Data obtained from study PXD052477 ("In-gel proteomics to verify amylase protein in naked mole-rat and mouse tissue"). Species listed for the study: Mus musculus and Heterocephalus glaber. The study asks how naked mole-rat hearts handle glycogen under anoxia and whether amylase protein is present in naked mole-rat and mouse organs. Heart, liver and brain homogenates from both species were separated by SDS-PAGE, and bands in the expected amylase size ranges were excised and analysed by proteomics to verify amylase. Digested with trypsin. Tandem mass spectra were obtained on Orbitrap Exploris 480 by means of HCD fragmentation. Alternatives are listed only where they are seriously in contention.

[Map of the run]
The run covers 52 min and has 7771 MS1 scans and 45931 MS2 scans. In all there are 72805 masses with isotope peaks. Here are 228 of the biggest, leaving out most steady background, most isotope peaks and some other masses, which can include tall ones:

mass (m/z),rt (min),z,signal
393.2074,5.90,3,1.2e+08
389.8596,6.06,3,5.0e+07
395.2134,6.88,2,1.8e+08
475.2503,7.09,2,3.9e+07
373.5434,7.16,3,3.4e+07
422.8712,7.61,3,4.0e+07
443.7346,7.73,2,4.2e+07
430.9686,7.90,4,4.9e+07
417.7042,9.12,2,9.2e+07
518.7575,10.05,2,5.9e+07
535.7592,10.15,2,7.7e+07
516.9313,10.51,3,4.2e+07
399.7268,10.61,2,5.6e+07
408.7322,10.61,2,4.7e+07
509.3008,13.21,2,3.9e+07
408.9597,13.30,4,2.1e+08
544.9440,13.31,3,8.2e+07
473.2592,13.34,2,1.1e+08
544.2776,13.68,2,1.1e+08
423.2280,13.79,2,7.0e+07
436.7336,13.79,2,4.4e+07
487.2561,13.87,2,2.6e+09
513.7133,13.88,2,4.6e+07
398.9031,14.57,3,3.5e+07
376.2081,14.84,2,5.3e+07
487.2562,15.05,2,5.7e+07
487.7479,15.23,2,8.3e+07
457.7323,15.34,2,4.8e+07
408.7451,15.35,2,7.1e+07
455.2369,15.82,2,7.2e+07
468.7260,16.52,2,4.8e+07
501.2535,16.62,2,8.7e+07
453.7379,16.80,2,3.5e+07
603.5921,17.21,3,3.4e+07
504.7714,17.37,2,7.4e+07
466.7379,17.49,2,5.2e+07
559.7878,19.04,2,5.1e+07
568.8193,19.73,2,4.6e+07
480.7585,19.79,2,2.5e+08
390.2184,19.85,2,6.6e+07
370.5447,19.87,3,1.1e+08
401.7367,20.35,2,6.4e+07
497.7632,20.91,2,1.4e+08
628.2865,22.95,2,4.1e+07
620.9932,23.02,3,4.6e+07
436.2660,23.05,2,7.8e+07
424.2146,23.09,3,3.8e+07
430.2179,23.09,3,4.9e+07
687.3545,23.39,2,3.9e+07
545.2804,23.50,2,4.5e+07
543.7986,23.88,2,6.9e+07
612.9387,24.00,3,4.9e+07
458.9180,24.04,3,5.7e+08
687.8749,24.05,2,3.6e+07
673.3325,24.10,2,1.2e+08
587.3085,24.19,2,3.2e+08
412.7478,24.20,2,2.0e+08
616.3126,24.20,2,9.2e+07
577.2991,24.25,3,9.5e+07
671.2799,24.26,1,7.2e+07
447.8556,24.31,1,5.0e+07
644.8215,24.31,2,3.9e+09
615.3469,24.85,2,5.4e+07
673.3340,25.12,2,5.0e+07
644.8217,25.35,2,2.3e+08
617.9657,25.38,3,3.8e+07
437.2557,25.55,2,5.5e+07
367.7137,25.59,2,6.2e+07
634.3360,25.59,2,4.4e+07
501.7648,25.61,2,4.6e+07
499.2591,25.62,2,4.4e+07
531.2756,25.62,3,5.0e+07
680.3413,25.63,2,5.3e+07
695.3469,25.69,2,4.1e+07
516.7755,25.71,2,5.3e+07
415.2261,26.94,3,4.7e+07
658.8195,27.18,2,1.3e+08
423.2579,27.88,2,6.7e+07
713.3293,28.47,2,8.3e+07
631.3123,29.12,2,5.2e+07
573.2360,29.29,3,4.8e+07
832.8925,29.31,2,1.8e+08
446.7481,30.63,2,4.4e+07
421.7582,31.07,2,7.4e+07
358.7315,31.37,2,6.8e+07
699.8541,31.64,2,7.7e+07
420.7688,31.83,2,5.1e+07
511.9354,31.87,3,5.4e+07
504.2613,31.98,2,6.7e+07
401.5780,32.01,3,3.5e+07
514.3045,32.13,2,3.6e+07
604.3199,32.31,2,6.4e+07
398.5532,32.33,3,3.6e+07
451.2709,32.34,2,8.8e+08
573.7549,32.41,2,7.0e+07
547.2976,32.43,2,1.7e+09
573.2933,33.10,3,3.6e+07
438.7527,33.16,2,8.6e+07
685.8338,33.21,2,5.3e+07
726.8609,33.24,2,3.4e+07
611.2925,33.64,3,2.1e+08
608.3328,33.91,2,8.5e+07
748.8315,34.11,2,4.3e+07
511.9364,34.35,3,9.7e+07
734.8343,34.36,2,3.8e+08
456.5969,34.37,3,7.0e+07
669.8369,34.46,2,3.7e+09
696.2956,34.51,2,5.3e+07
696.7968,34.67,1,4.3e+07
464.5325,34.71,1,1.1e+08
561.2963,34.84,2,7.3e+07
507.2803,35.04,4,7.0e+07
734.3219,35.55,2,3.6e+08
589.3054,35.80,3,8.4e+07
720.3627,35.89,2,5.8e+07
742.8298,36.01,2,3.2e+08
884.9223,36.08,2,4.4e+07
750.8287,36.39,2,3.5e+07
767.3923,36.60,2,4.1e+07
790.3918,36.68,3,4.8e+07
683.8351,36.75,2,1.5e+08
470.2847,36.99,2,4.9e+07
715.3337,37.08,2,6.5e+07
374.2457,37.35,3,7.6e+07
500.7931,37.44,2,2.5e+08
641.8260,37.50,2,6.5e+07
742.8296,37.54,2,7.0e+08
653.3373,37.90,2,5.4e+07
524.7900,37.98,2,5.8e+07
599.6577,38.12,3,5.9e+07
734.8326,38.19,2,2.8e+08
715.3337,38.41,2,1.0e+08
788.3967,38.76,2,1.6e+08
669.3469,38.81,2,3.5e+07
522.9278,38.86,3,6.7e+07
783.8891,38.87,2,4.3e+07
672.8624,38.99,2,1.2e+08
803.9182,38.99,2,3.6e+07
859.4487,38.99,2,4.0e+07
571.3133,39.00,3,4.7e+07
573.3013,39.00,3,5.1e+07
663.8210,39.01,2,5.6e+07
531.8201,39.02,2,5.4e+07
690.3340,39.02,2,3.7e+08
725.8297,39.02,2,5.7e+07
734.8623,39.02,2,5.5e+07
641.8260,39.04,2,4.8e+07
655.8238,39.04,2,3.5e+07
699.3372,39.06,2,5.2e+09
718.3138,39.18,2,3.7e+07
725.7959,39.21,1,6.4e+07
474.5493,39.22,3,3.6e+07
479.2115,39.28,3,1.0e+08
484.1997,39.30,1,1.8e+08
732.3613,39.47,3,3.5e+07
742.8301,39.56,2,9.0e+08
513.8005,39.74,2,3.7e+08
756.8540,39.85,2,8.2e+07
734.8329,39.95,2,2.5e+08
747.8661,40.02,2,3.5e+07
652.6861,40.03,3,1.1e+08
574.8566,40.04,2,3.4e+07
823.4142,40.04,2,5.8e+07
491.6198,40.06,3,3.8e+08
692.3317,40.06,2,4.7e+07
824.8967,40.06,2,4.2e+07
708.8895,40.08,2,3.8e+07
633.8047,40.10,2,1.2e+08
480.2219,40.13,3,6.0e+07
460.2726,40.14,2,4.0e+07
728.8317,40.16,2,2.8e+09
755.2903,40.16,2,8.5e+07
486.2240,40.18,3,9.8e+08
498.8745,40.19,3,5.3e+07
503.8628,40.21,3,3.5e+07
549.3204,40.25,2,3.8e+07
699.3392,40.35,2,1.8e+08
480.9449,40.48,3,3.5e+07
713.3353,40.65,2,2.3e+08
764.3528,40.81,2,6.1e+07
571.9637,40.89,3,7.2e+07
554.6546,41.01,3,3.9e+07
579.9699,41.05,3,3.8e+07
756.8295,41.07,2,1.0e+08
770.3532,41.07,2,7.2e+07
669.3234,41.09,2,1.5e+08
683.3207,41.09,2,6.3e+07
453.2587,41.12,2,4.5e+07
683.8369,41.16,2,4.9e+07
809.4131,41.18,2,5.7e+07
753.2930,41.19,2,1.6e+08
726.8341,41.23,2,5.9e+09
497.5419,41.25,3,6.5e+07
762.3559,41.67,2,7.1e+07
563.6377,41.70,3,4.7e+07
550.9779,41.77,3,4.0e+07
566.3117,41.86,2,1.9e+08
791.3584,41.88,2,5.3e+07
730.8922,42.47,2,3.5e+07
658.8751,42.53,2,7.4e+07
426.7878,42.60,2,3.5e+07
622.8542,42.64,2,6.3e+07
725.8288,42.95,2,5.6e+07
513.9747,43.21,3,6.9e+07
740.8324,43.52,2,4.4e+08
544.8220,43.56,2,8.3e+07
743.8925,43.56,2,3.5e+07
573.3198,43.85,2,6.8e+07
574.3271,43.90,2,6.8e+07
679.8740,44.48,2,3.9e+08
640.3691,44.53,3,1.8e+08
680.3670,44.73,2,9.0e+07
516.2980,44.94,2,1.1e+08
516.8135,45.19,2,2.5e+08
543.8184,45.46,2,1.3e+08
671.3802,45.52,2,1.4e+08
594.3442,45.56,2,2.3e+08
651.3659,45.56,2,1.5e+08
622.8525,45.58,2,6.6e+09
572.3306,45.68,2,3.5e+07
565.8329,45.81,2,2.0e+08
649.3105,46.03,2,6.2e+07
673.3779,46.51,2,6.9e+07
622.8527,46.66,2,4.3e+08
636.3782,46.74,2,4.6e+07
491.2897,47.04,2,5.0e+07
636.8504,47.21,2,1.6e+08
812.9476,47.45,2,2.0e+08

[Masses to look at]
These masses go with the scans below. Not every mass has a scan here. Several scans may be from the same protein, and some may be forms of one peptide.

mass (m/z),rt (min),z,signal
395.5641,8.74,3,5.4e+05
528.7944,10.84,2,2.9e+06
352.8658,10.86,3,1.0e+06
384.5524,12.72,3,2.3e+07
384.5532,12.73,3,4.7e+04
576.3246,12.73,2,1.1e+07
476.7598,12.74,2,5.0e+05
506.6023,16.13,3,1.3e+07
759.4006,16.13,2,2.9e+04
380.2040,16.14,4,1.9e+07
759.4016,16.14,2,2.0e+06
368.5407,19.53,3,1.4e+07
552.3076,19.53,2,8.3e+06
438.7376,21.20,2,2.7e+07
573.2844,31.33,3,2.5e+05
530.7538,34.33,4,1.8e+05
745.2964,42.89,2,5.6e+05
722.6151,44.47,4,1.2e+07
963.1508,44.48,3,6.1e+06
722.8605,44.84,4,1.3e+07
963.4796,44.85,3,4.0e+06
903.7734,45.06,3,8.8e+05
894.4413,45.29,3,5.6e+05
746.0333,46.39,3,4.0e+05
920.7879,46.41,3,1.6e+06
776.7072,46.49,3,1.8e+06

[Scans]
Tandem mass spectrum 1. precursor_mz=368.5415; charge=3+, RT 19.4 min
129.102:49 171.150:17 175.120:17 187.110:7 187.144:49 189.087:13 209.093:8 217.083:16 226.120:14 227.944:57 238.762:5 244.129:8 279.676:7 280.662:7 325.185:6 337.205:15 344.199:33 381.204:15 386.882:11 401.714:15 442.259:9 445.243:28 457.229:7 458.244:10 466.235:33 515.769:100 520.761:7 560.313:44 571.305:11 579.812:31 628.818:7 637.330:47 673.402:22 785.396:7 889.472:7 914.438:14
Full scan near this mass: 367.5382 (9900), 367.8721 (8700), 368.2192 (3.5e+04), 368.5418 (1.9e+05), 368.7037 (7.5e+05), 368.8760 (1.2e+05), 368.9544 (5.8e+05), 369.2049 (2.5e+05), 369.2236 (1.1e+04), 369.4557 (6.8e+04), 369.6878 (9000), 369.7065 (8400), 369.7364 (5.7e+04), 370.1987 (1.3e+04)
Peaks accounted for: {"175.12": "y(1)+", "560.31": "y(5)+", "280.66": "y(5)++", "673.40": "y(6)+", "337.21": "y(6)++", "889.47": "y(8)+", "445.24": "y(8)++", "187.14": "a(2)+"}
Interpretation: TISELGEKAR - 90%
From: Dihydrolipoyllysine-residue succinyltransferase component of 2-oxoglutarate dehydrogenase complex, mitochondrial (DLST, G5C1L8, Heterocephalus glaber)

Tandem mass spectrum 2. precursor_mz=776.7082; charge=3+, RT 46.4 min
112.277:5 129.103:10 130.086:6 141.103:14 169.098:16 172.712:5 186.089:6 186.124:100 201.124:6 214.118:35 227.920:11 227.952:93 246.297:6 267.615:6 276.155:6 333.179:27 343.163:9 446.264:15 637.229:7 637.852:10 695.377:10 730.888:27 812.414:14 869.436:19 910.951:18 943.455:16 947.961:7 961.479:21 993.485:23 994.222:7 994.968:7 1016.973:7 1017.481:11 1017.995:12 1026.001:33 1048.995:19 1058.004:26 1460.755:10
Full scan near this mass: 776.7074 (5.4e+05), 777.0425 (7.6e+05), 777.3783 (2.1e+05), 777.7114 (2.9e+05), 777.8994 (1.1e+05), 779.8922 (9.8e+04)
Peaks accounted for: {"276.16": "y(2)+", "333.18": "y(3)+", "446.26": "y(4)+", "637.85": "y(11)++", "695.38": "y(12)++", "1460.76": "y(13)+", "730.89": "y(13)++", "812.41": "y(14)++", "869.44": "y(15)++", "993.49": "y(17)++", "1058.00": "y(18)++", "214.12": "b(2)+", "343.16": "b(3)+", "129.10": "y(1)-H2O+", "130.09": "y(1)-NH3+", "961.48": "y(17)-CH4SO++", "1026.00": "y(18)-CH4SO++", "1049.00": "y(18)-H2O++", "1018.00": "b(18)-H2O++", "186.12": "a(2)+", "201.12": "internal IS"}
Interpretation: NVETM[Oxidation]NYADIERTISELGEK - 99%
From: Dihydrolipoyllysine-residue succinyltransferase component of 2-oxoglutarate dehydrogenase complex, mitochondrial (DLST, G5C1L8, Heterocephalus glaber)

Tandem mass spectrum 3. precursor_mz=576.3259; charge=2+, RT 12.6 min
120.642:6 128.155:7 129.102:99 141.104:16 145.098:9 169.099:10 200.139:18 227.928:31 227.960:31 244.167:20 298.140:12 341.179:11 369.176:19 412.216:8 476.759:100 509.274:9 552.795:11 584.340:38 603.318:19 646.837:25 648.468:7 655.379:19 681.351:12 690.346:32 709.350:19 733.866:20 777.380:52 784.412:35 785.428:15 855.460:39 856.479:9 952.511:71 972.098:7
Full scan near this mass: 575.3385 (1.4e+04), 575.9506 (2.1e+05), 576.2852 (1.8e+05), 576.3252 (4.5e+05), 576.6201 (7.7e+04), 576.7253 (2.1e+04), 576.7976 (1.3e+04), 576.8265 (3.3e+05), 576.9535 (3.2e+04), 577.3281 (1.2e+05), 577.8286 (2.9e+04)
Peaks accounted for: {"244.17": "y(2)+", "584.34": "y(6)+", "655.38": "y(7)+", "855.46": "y(9)+", "952.51": "y(10)+", "476.76": "y(10)++", "200.14": "b(2)+", "129.10": "y(1)-H2O+", "141.10": "internal PA-CO", "169.10": "internal PA", "298.14": "internal PAE", "341.18": "internal APTA", "369.18": "internal PAEA"}
Interpretation: AKPAEAPTAAPK - 99%
From: Dihydrolipoyllysine-residue succinyltransferase component of 2-oxoglutarate dehydrogenase complex, mitochondrial (DLST, G5C1L8, Heterocephalus glaber)

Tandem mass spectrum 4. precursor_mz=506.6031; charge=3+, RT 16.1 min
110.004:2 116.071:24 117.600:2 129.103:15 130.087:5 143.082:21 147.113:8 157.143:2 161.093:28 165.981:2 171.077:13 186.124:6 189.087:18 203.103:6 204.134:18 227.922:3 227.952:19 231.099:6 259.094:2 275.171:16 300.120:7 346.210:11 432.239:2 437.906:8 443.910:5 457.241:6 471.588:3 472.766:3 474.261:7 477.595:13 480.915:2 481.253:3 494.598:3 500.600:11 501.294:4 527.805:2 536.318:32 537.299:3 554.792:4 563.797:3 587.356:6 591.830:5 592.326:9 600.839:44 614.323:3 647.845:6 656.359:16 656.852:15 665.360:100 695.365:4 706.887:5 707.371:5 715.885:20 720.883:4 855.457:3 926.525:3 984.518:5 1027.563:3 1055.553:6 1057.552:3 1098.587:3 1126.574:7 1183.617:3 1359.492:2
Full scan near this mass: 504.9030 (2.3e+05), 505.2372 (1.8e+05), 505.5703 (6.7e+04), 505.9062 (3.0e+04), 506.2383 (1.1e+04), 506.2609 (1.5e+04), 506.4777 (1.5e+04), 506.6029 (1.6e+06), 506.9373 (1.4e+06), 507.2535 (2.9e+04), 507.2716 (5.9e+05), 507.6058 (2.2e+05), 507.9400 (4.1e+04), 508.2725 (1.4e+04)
Peaks accounted for: {"147.11": "y(1)+", "204.13": "y(2)+", "275.17": "y(3)+", "346.21": "y(4)+", "587.36": "y(6)+", "536.32": "y(10)++", "600.84": "y(11)++", "665.36": "y(12)++", "443.91": "y(12)+++", "715.89": "y(13)++", "477.60": "y(13)+++", "189.09": "b(2)+", "129.10": "y(1)-H2O+", "130.09": "y(1)-NH3+", "186.12": "y(2)-H2O+", "457.24": "y(5)-NH3+", "527.81": "y(10)-NH3++", "591.83": "y(11)-H2O++", "592.33": "y(11)-NH3++", "656.36": "y(12)-H2O++", "656.85": "y(12)-NH3++", "707.37": "y(13)-NH3++", "171.08": "b(2)-H2O+", "300.12": "b(3)-H2O+", "161.09": "a(2)+", "500.60": "prec-H2O+++", "143.08": "internal AA", "203.10": "internal TE-CO", "231.10": "internal TE", "259.09": "internal EE"}
Interpretation: STEEARKELQAAGK - 99%
From: Glucose-6-phosphate isomerase (Gpi, A0AAX6RH59, Heterocephalus glaber)

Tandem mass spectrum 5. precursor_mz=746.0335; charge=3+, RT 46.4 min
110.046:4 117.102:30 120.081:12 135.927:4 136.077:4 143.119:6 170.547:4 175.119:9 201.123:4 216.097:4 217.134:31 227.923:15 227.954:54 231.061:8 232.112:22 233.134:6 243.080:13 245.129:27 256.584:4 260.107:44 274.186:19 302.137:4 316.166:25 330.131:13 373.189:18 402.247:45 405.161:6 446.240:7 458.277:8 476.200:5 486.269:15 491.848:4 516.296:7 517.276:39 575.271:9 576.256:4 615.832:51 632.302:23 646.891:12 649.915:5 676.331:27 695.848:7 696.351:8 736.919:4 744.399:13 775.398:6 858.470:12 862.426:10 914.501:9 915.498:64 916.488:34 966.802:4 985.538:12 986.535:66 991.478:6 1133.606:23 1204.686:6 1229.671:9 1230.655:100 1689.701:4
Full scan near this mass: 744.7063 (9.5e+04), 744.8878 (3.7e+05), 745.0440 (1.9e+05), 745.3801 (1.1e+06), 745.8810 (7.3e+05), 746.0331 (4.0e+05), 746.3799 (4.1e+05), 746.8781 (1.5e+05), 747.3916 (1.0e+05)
Peaks accounted for: {"175.12": "y(1)+", "274.19": "y(2)+", "446.24": "y(4)+", "575.27": "y(5)+", "676.33": "y(6)+", "775.40": "y(7)+", "862.43": "y(8)+", "991.48": "y(9)+", "231.06": "b(2)+", "330.13": "b(3)+", "632.30": "y(12)-NH3++", "302.14": "a(3)+", "120.08": "imm(F)"}
Interpretation: N[Deamidated]DVITVNTPAFAESVTEGDVR at M+1 - 75%
From: Dihydrolipoyllysine-residue succinyltransferase component of 2-oxoglutarate dehydrogenase complex, mitochondrial (DLST, G5C1L8, Heterocephalus glaber), if the peptide is right

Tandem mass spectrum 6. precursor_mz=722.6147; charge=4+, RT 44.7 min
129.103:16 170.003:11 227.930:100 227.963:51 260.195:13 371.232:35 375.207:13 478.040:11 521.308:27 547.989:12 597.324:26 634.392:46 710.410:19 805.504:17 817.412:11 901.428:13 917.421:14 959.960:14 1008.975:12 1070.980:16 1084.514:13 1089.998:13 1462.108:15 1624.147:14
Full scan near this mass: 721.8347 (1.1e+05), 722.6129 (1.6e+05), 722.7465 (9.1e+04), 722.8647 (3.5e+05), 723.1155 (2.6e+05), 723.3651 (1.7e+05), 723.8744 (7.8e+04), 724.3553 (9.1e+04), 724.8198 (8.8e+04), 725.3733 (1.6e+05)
Peaks accounted for: {"260.20": "y(2)+", "521.31": "y(4)+", "634.39": "y(5)+", "817.41": "y(15)++", "371.23": "b(3)+", "597.32": "b(5)+", "710.41": "b(6)+", "1084.51": "b(10)+", "1070.98": "b(21)++", "129.10": "y(1)-H2O+"}
Interpretation: KIEPELDGSDAVTSHDSSTNGLINFIK - 90%
From: Glucose-6-phosphate isomerase (Gpi, A0AAX6RH59, Heterocephalus glaber)

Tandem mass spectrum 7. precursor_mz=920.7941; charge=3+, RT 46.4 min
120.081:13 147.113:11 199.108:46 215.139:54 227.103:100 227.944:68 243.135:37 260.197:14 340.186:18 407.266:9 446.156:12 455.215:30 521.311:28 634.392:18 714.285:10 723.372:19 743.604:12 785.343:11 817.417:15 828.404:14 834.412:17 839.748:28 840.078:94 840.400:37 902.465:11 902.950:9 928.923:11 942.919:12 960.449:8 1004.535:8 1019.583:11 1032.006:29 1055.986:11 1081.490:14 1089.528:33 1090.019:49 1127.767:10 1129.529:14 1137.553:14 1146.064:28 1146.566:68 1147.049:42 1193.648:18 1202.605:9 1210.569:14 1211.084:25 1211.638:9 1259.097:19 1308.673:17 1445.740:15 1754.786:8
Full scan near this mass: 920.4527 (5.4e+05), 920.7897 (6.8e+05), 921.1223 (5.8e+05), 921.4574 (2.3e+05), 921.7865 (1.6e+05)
Peaks accounted for: {"147.11": "y(1)+", "260.20": "y(2)+", "407.27": "y(3)+", "521.31": "y(4)+", "634.39": "y(5)+", "1019.58": "y(9)+", "1193.65": "y(11)+", "1308.67": "y(12)+", "1445.74": "y(13)+", "723.37": "y(13)++", "817.42": "y(15)++", "902.47": "y(17)++", "1032.01": "y(20)++", "1089.53": "y(21)++", "1146.06": "y(22)++", "1210.57": "y(23)++", "1259.10": "y(24)++", "243.14": "b(2)+", "340.19": "b(3)+", "1137.55": "y(22)-NH3++", "215.14": "a(2)+", "455.22": "internal PELD", "120.08": "imm(F)", "1146.57": "y(22)++ 13C"}
Interpretation: IEPELDGSDAVTSHDSSTNGLINFIK at M+1 - 90%
From: Glucose-6-phosphate isomerase (Gpi, A0AAX6RH59, Heterocephalus glaber)

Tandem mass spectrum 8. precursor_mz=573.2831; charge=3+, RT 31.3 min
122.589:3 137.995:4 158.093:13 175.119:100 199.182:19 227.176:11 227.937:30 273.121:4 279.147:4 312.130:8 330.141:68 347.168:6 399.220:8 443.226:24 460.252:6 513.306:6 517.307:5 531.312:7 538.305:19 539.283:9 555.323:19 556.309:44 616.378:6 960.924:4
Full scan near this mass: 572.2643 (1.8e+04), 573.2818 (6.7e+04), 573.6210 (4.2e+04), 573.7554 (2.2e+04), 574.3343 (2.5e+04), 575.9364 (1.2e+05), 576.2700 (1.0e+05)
Peaks accounted for: none made
Interpretation: unassigned

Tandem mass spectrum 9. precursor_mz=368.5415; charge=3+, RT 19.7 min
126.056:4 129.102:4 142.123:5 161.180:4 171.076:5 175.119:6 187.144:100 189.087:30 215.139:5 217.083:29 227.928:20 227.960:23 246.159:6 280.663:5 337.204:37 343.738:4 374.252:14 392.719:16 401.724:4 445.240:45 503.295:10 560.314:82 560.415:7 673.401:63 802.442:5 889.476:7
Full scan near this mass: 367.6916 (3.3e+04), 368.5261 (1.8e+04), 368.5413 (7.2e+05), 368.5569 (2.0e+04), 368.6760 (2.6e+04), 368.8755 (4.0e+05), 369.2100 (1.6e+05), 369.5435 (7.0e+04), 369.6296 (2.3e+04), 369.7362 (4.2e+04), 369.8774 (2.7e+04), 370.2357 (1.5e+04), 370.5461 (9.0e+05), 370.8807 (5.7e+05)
Same precursor as scan 1 and at about the same time. The peaks in common include that scan's y(1)+, y(5)+, y(5)++, y(6)+, y(6)++, y(8)+ and y(8)++.
Peaks accounted for: {"175.12": "y(1)+", "246.16": "y(2)+", "374.25": "y(3)+", "503.30": "y(4)+", "560.31": "y(5)+", "280.66": "y(5)++", "673.40": "y(6)+", "337.20": "y(6)++", "802.44": "y(7)+", "401.72": "y(7)++", "889.48": "y(8)+", "445.24": "y(8)++", "215.14": "b(2)+", "392.72": "y(7)-H2O++", "187.14": "a(2)+", "189.09": "internal SE-CO", "217.08": "internal SE"}
Interpretation: TISELGEKAR - 99%
From: Dihydrolipoyllysine-residue succinyltransferase component of 2-oxoglutarate dehydrogenase complex, mitochondrial (DLST, G5C1L8, Heterocephalus glaber)

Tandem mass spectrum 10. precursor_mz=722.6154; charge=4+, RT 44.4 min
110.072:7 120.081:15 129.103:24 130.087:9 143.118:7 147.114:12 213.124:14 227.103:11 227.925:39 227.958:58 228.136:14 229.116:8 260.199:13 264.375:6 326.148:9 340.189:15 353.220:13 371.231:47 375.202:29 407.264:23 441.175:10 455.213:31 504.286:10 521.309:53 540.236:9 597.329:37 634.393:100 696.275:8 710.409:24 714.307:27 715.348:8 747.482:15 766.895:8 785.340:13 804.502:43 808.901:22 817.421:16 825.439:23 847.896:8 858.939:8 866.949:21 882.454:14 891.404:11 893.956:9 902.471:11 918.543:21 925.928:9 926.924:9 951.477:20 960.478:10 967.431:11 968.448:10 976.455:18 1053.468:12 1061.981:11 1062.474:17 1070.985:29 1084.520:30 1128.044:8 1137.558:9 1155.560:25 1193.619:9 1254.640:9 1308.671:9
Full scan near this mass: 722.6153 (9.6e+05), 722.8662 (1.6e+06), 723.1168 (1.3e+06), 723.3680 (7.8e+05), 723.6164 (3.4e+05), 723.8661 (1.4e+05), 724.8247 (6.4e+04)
Same precursor as scan 6 and at about the same time. Recurring here: scan 6's b(5)+, b(6)+, b(10)+, b(21)++, y(2)+, y(4)+, y(5)+ and y(15)++.
Peaks accounted for: {"147.11": "y(1)+", "260.20": "y(2)+", "407.26": "y(3)+", "521.31": "y(4)+", "634.39": "y(5)+", "747.48": "y(6)+", "804.50": "y(7)+", "918.54": "y(8)+", "1308.67": "y(12)+", "766.90": "y(14)++", "817.42": "y(15)++", "866.95": "y(16)++", "902.47": "y(17)++", "371.23": "b(3)+", "597.33": "b(5)+", "710.41": "b(6)+", "825.44": "b(7)+", "882.45": "b(8)+", "1084.52": "b(10)+", "1155.56": "b(11)+", "1254.64": "b(12)+", "847.90": "b(16)++", "891.40": "b(17)++", "1070.99": "b(21)++", "129.10": "y(1)-H2O+", "130.09": "y(1)-NH3+", "504.29": "y(4)-NH3+", "808.90": "y(15)-NH3++", "893.96": "y(17)-NH3++", "353.22": "b(3)-H2O+", "951.48": "b(9)-H2O+", "1137.56": "b(11)-H2O+", "925.93": "b(18)-H2O++", "976.46": "b(19)-H2O++", "1061.98": "b(21)-H2O++", "1062.47": "b(21)-NH3++", "227.10": "internal EP", "228.14": "internal IN", "326.15": "internal TSH", "340.19": "internal IEP", "375.20": "internal INF", "441.18": "internal TSHD", "455.21": "internal PELD", "110.07": "imm(H)", "120.08": "imm(F)"}
Interpretation: KIEPELDGSDAVTSHDSSTNGLINFIK - 99%
From: Glucose-6-phosphate isomerase (Gpi, A0AAX6RH59, Heterocephalus glaber)

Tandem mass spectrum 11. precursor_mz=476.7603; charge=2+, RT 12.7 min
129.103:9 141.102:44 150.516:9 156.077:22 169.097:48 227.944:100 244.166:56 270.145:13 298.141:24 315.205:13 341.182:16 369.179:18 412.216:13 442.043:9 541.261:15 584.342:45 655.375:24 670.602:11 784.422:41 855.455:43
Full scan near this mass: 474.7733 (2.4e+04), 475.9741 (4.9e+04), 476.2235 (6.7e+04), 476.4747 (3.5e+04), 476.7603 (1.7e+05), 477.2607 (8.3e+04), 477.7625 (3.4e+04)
Relative to scan 3, this peptide measures about 199.13 Da lighter. Recurring here: that scan's y(2)+, y(6)+, y(7)+ and y(9)+.
Peaks accounted for: {"244.17": "y(2)+", "315.21": "y(3)+", "584.34": "y(6)+", "655.38": "y(7)+", "784.42": "y(8)+", "855.46": "y(9)+", "169.10": "b(2)+", "298.14": "b(3)+", "369.18": "b(4)+", "129.10": "y(1)-H2O+", "141.10": "a(2)+", "270.15": "a(3)+", "341.18": "a(4)+"}
Interpretation: PAEAPTAAPK - 99%
From: Dihydrolipoyllysine-residue succinyltransferase component of 2-oxoglutarate dehydrogenase complex, mitochondrial (DLST, G5C1L8, Heterocephalus glaber)

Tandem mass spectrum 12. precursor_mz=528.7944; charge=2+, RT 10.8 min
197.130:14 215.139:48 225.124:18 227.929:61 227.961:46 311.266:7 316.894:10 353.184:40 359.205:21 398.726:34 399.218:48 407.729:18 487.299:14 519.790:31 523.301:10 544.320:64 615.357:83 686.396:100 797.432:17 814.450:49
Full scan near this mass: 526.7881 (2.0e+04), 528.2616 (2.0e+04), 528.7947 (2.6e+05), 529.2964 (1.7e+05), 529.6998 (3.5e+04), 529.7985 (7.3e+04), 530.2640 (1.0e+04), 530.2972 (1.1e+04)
Peaks accounted for: {"359.21": "y(3)+", "487.30": "y(4)+", "544.32": "y(5)+", "615.36": "y(6)+", "686.40": "y(7)+", "814.45": "y(8)+", "407.73": "y(8)++", "797.43": "y(8)-NH3+", "398.73": "y(8)-H2O++", "399.22": "y(8)-NH3++", "225.12": "b(2)-H2O+", "353.18": "b(3)-H2O+", "215.14": "a(2)+", "519.79": "prec-H2O++"}
Interpretation: ELQAAGKSPR - 99%
From: Glucose-6-phosphate isomerase (Gpi, A0AAX6RH59, Heterocephalus glaber)

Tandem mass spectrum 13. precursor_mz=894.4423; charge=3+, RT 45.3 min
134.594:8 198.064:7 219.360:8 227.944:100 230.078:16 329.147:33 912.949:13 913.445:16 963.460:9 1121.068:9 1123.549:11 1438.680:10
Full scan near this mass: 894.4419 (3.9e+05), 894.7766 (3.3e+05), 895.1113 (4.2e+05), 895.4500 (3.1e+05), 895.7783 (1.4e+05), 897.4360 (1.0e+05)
Peaks accounted for: {"1123.55": "y(9)+", "1438.68": "y(12)+", "912.95": "y(16)++", "963.46": "y(17)++", "230.08": "b(2)+", "329.15": "b(3)+", "913.45": "y(16)++ 13C"}
Interpretation: NDVITVNTPAFAESVTEGDVRW[Trp->Kynurenin]EK - 35%
From: Dihydrolipoyllysine-residue succinyltransferase component of 2-oxoglutarate dehydrogenase complex, mitochondrial (DLST, G5C1L8, Heterocephalus glaber), if the peptide is right

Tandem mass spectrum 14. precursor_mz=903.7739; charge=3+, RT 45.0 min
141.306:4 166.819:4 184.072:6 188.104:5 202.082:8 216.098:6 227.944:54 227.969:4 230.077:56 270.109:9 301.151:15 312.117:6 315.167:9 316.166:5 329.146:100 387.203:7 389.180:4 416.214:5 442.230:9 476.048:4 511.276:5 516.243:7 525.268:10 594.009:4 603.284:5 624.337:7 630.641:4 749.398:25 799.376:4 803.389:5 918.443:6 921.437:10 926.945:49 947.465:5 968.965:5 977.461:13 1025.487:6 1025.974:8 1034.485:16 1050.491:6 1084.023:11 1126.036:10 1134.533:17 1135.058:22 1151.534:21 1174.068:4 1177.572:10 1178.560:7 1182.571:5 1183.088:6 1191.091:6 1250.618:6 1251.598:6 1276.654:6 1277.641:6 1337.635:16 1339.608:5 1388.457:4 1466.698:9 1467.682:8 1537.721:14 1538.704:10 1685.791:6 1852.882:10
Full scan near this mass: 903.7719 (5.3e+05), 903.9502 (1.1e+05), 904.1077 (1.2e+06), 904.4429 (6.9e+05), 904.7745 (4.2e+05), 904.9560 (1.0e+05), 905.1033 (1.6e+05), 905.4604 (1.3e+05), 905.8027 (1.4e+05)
Peaks accounted for: {"749.40": "y(5)+", "921.44": "y(7)+", "1050.49": "y(8)+", "1151.53": "y(9)+", "1250.62": "y(10)+", "1337.64": "y(11)+", "1466.70": "y(12)+", "1537.72": "y(13)+", "1852.88": "y(16)+", "926.95": "y(16)++", "977.46": "y(17)++", "1034.49": "y(18)++", "1084.02": "y(19)++", "1134.53": "y(20)++", "1191.09": "y(21)++", "230.08": "b(2)+", "329.15": "b(3)+", "442.23": "b(4)+", "918.44": "y(16)-NH3++", "968.97": "y(17)-NH3++", "1025.49": "y(18)-H2O++", "1025.97": "y(18)-NH3++", "1126.04": "y(20)-NH3++", "1182.57": "y(21)-NH3++", "312.12": "b(3)-NH3+", "525.27": "b(5)-H2O+", "624.34": "b(6)-H2O+", "202.08": "a(2)+", "301.15": "a(3)+", "188.10": "internal NT-CO", "216.10": "internal NT", "315.17": "internal TVN", "316.17": "internal PAF", "387.20": "internal PAFA", "416.21": "internal TVNT"}
Interpretation: NDVITVNTPAFAESVTEGDVRW[Dioxidation]EK - 85%
From: Dihydrolipoyllysine-residue succinyltransferase component of 2-oxoglutarate dehydrogenase complex, mitochondrial (DLST, G5C1L8, Heterocephalus glaber)

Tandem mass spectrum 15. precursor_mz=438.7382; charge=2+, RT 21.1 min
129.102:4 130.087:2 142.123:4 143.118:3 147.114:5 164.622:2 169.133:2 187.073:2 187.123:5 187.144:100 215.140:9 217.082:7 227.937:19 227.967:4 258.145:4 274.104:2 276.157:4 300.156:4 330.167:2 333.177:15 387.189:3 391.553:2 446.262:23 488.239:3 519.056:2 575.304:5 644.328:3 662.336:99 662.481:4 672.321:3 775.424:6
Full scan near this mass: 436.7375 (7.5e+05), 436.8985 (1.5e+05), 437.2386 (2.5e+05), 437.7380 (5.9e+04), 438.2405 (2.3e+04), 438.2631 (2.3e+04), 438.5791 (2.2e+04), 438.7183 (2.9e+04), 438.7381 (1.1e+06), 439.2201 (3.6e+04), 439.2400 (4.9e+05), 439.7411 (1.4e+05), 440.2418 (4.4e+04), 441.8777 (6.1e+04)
Compared with scan 1, the neutral mass is about 227.14 Da lighter. Moved by the same mass: scan 1's y(5)+ to 333.18 (y(3)+ here), y(6)+ to 446.26 (y(4)+ here), y(8)+ to 662.34 (y(6)+ here).
Peaks accounted for: {"147.11": "y(1)+", "276.16": "y(2)+", "333.18": "y(3)+", "446.26": "y(4)+", "575.30": "y(5)+", "662.34": "y(6)+", "775.42": "y(7)+", "215.14": "b(2)+", "129.10": "y(1)-H2O+", "130.09": "y(1)-NH3+", "258.15": "y(2)-H2O+", "644.33": "y(6)-H2O+", "187.14": "a(2)+", "187.07": "internal GE", "217.08": "internal SE", "300.16": "internal ELG", "330.17": "internal ISE", "387.19": "internal SELG"}
Interpretation: TISELGEK - 99%
From: Dihydrolipoyllysine-residue succinyltransferase component of 2-oxoglutarate dehydrogenase complex, mitochondrial (DLST, G5C1L8, Heterocephalus glaber)

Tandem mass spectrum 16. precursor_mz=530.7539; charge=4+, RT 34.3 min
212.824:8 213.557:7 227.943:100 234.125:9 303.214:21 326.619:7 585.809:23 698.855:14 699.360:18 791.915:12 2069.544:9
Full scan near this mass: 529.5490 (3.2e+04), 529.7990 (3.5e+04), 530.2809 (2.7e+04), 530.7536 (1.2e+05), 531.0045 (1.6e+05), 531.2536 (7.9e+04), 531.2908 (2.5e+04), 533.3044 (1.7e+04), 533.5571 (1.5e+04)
Peaks accounted for: {"303.21": "y(2)+", "585.81": "y(9)++", "698.86": "y(11)++", "791.92": "y(13)++", "234.13": "a(2)+", "699.36": "y(11)++ 13C"}
Interpretation: NFM[Oxidation]ESVPEPRPSEWDKR - 90%
From: Protein 4.1 (Epb41, P48193, Mus musculus)

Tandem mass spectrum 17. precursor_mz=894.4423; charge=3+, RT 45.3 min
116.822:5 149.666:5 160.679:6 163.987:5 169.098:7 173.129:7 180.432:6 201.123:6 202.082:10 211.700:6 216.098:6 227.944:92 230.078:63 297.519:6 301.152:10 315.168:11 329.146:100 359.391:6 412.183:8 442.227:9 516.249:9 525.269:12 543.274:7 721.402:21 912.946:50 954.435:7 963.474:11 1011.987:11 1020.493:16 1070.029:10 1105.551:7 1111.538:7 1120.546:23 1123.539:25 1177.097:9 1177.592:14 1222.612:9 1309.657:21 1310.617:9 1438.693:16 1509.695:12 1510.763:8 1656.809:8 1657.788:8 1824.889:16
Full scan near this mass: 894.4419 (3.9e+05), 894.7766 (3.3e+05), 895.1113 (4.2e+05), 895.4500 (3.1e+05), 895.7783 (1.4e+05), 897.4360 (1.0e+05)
Against scan 14, the neutral mass is about 27.99 Da lighter. Shared peaks include scan 14's b(2)+, b(3)+ and b(4)+. Moved by the same mass: that scan's y(5)+ to 721.40, y(9)+ to 1123.54, y(10)+ to 1222.61, y(11)+ to 1309.66, y(12)+ to 1438.69.
Peaks accounted for: {"721.40": "y(5)+", "1123.54": "y(9)+", "1222.61": "y(10)+", "1309.66": "y(11)+", "1438.69": "y(12)+", "1509.70": "y(13)+", "1656.81": "y(14)+", "1824.89": "y(16)+", "912.95": "y(16)++", "963.47": "y(17)++", "1020.49": "y(18)++", "1070.03": "y(19)++", "1120.55": "y(20)++", "1177.10": "y(21)++", "230.08": "b(2)+", "329.15": "b(3)+", "442.23": "b(4)+", "543.27": "b(5)+", "1011.99": "y(18)-NH3++", "1111.54": "y(20)-H2O++", "525.27": "b(5)-H2O+", "202.08": "a(2)+", "301.15": "a(3)+", "169.10": "internal PA", "173.13": "internal TV-CO", "201.12": "internal TV", "216.10": "internal NT", "315.17": "internal TVN", "516.25": "internal PAFAE", "1177.59": "y(21)++ 13C"}
Interpretation: NDVITVNTPAFAESVTEGDVRW[Trp->Kynurenin]EK - 85%
From: Dihydrolipoyllysine-residue succinyltransferase component of 2-oxoglutarate dehydrogenase complex, mitochondrial (DLST, G5C1L8, Heterocephalus glaber)

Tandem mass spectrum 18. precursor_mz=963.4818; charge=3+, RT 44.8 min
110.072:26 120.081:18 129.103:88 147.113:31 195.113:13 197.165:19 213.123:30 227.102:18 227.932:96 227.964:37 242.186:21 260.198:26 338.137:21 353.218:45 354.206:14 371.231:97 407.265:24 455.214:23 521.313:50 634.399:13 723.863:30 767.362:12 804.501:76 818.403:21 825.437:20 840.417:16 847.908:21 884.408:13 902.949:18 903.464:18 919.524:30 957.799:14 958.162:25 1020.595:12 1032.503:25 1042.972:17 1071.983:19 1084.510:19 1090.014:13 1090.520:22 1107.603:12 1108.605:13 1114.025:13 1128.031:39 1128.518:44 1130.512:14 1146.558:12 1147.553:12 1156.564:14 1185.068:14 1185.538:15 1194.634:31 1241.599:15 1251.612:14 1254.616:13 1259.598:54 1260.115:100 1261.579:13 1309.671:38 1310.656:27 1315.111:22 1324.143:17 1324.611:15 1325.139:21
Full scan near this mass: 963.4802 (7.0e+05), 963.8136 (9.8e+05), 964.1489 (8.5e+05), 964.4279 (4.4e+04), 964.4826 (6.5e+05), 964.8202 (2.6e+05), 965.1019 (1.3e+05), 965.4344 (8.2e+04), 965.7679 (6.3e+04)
Compared with scan 10, this peptide measures about 0.99 Da heavier. The peaks in common include scan 10's b(12)+, b(16)++, y(1)+, y(2)+, y(3)+, y(4)+, y(5)+ and y(7)+. Moved by the same mass, divided by the ion's charge: scan 10's y(8)+ to 919.52, y(12)+ to 1309.67, y(17)++ to 902.95.
Peaks accounted for: {"147.11": "y(1)+", "260.20": "y(2)+", "407.27": "y(3)+", "521.31": "y(4)+", "634.40": "y(5)+", "804.50": "y(7)+", "919.52": "y(8)+", "1107.60": "y(10)+", "1194.63": "y(11)+", "1309.67": "y(12)+", "723.86": "y(13)++", "902.95": "y(17)++", "1032.50": "y(20)++", "1090.01": "y(21)++", "1146.56": "y(22)++", "1259.60": "y(24)++", "1324.14": "y(25)++", "242.19": "b(2)+", "371.23": "b(3)+", "825.44": "b(7)+", "1084.51": "b(10)+", "1254.62": "b(12)+", "847.91": "b(16)++", "1042.97": "b(20)++", "1128.03": "b(22)++", "1241.60": "b(24)++", "1315.11": "b(25)++", "129.10": "y(1)-H2O+", "353.22": "b(3)-H2O+", "354.21": "b(3)-NH3+", "957.80": "prec-NH3+++", "227.10": "internal EP", "455.21": "internal PELD", "110.07": "imm(H)", "120.08": "imm(F)", "1090.52": "y(21)++ 13C", "1108.61": "y(10)+ 13C"}
Interpretation: KIEPELDGSDAVTSHDSSTN[Deamidated]GLINFIK - 99%
From: Glucose-6-phosphate isomerase (Gpi, A0AAX6RH59, Heterocephalus glaber)

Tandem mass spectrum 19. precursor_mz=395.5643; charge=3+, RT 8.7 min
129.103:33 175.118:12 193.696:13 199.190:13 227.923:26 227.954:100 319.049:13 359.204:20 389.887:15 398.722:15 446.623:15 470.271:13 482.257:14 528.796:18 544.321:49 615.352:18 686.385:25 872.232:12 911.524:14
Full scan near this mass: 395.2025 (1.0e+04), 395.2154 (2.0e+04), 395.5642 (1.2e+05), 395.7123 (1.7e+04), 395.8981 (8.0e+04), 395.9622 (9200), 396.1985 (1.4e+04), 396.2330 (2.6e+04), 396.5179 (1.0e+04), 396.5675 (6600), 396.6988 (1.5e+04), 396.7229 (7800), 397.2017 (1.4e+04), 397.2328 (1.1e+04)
Compared with scan 12, the neutral mass is about 128.10 Da heavier. Shared peaks include that scan's y(3)+, y(5)+, y(6)+ and y(7)+.
Peaks accounted for: {"175.12": "y(1)+", "359.20": "y(3)+", "544.32": "y(5)+", "615.35": "y(6)+", "686.39": "y(7)+", "528.80": "y(10)++", "470.27": "y(4)-NH3+", "398.72": "y(8)-H2O++", "482.26": "b(4)-NH3+", "389.89": "prec-NH3+++"}
Interpretation: KELQAAGKSPR - 99%
From: Glucose-6-phosphate isomerase (Gpi, A0AAX6RH59, Heterocephalus glaber)

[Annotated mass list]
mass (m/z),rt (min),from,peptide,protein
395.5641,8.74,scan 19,KELQAAGKSPR,Gpi
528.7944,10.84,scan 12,ELQAAGKSPR,Gpi
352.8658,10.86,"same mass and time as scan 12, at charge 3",ELQAAGKSPR,Gpi
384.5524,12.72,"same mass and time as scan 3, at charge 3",AKPAEAPTAAPK,DLST
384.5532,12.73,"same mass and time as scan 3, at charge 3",AKPAEAPTAAPK,DLST
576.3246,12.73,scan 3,AKPAEAPTAAPK,DLST
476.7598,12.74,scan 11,PAEAPTAAPK,DLST
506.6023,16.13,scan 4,STEEARKELQAAGK,Gpi
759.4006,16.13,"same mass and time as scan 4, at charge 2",STEEARKELQAAGK,Gpi
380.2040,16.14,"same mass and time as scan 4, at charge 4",STEEARKELQAAGK,Gpi
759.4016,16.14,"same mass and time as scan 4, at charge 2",STEEARKELQAAGK,Gpi
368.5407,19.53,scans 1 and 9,TISELGEKAR,DLST
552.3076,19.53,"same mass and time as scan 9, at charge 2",TISELGEKAR,DLST
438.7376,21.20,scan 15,TISELGEK,DLST
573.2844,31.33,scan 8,unknown,-
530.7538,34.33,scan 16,NFM[Oxidation]ESVPEPRPSEWDKR,Epb41
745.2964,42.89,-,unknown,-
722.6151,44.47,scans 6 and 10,KIEPELDGSDAVTSHDSSTNGLINFIK,Gpi
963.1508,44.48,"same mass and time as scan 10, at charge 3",KIEPELDGSDAVTSHDSSTNGLINFIK,Gpi
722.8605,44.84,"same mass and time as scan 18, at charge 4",KIEPELDGSDAVTSHDSSTN[Deamidated]GLINFIK,Gpi
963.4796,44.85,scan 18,KIEPELDGSDAVTSHDSSTN[Deamidated]GLINFIK,Gpi
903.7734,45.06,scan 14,NDVITVNTPAFAESVTEGDVRW[Dioxidation]EK,DLST
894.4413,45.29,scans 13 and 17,NDVITVNTPAFAESVTEGDVRW[Trp->Kynurenin]EK,DLST
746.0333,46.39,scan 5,N[Deamidated]DVITVNTPAFAESVTEGDVR at M+1 (uncertain),"DLST, if the peptide is right"
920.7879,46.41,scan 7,IEPELDGSDAVTSHDSSTNGLINFIK at M+1,Gpi
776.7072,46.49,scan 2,NVETM[Oxidation]NYADIERTISELGEK,DLST

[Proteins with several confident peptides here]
- Scans 1, 2, 3, 9, 11, 14, 15 and 17: 6 peptides of Dihydrolipoyllysine-residue succinyltransferase component of 2-oxoglutarate dehydrogenase complex, mitochondrial (DLST, G5C1L8, Heterocephalus glaber). These scans cover residues 69-92, 154-165 and 335-356 of its 454 residues. Scans 5 and 13 may belong here too.
- Scans 4, 6, 7, 10, 12, 18 and 19: 5 peptides of Glucose-6-phosphate isomerase (Gpi, A0AAX6RH59, Heterocephalus glaber). These scans cover residues 467-483 and 550-576 of its 584 residues.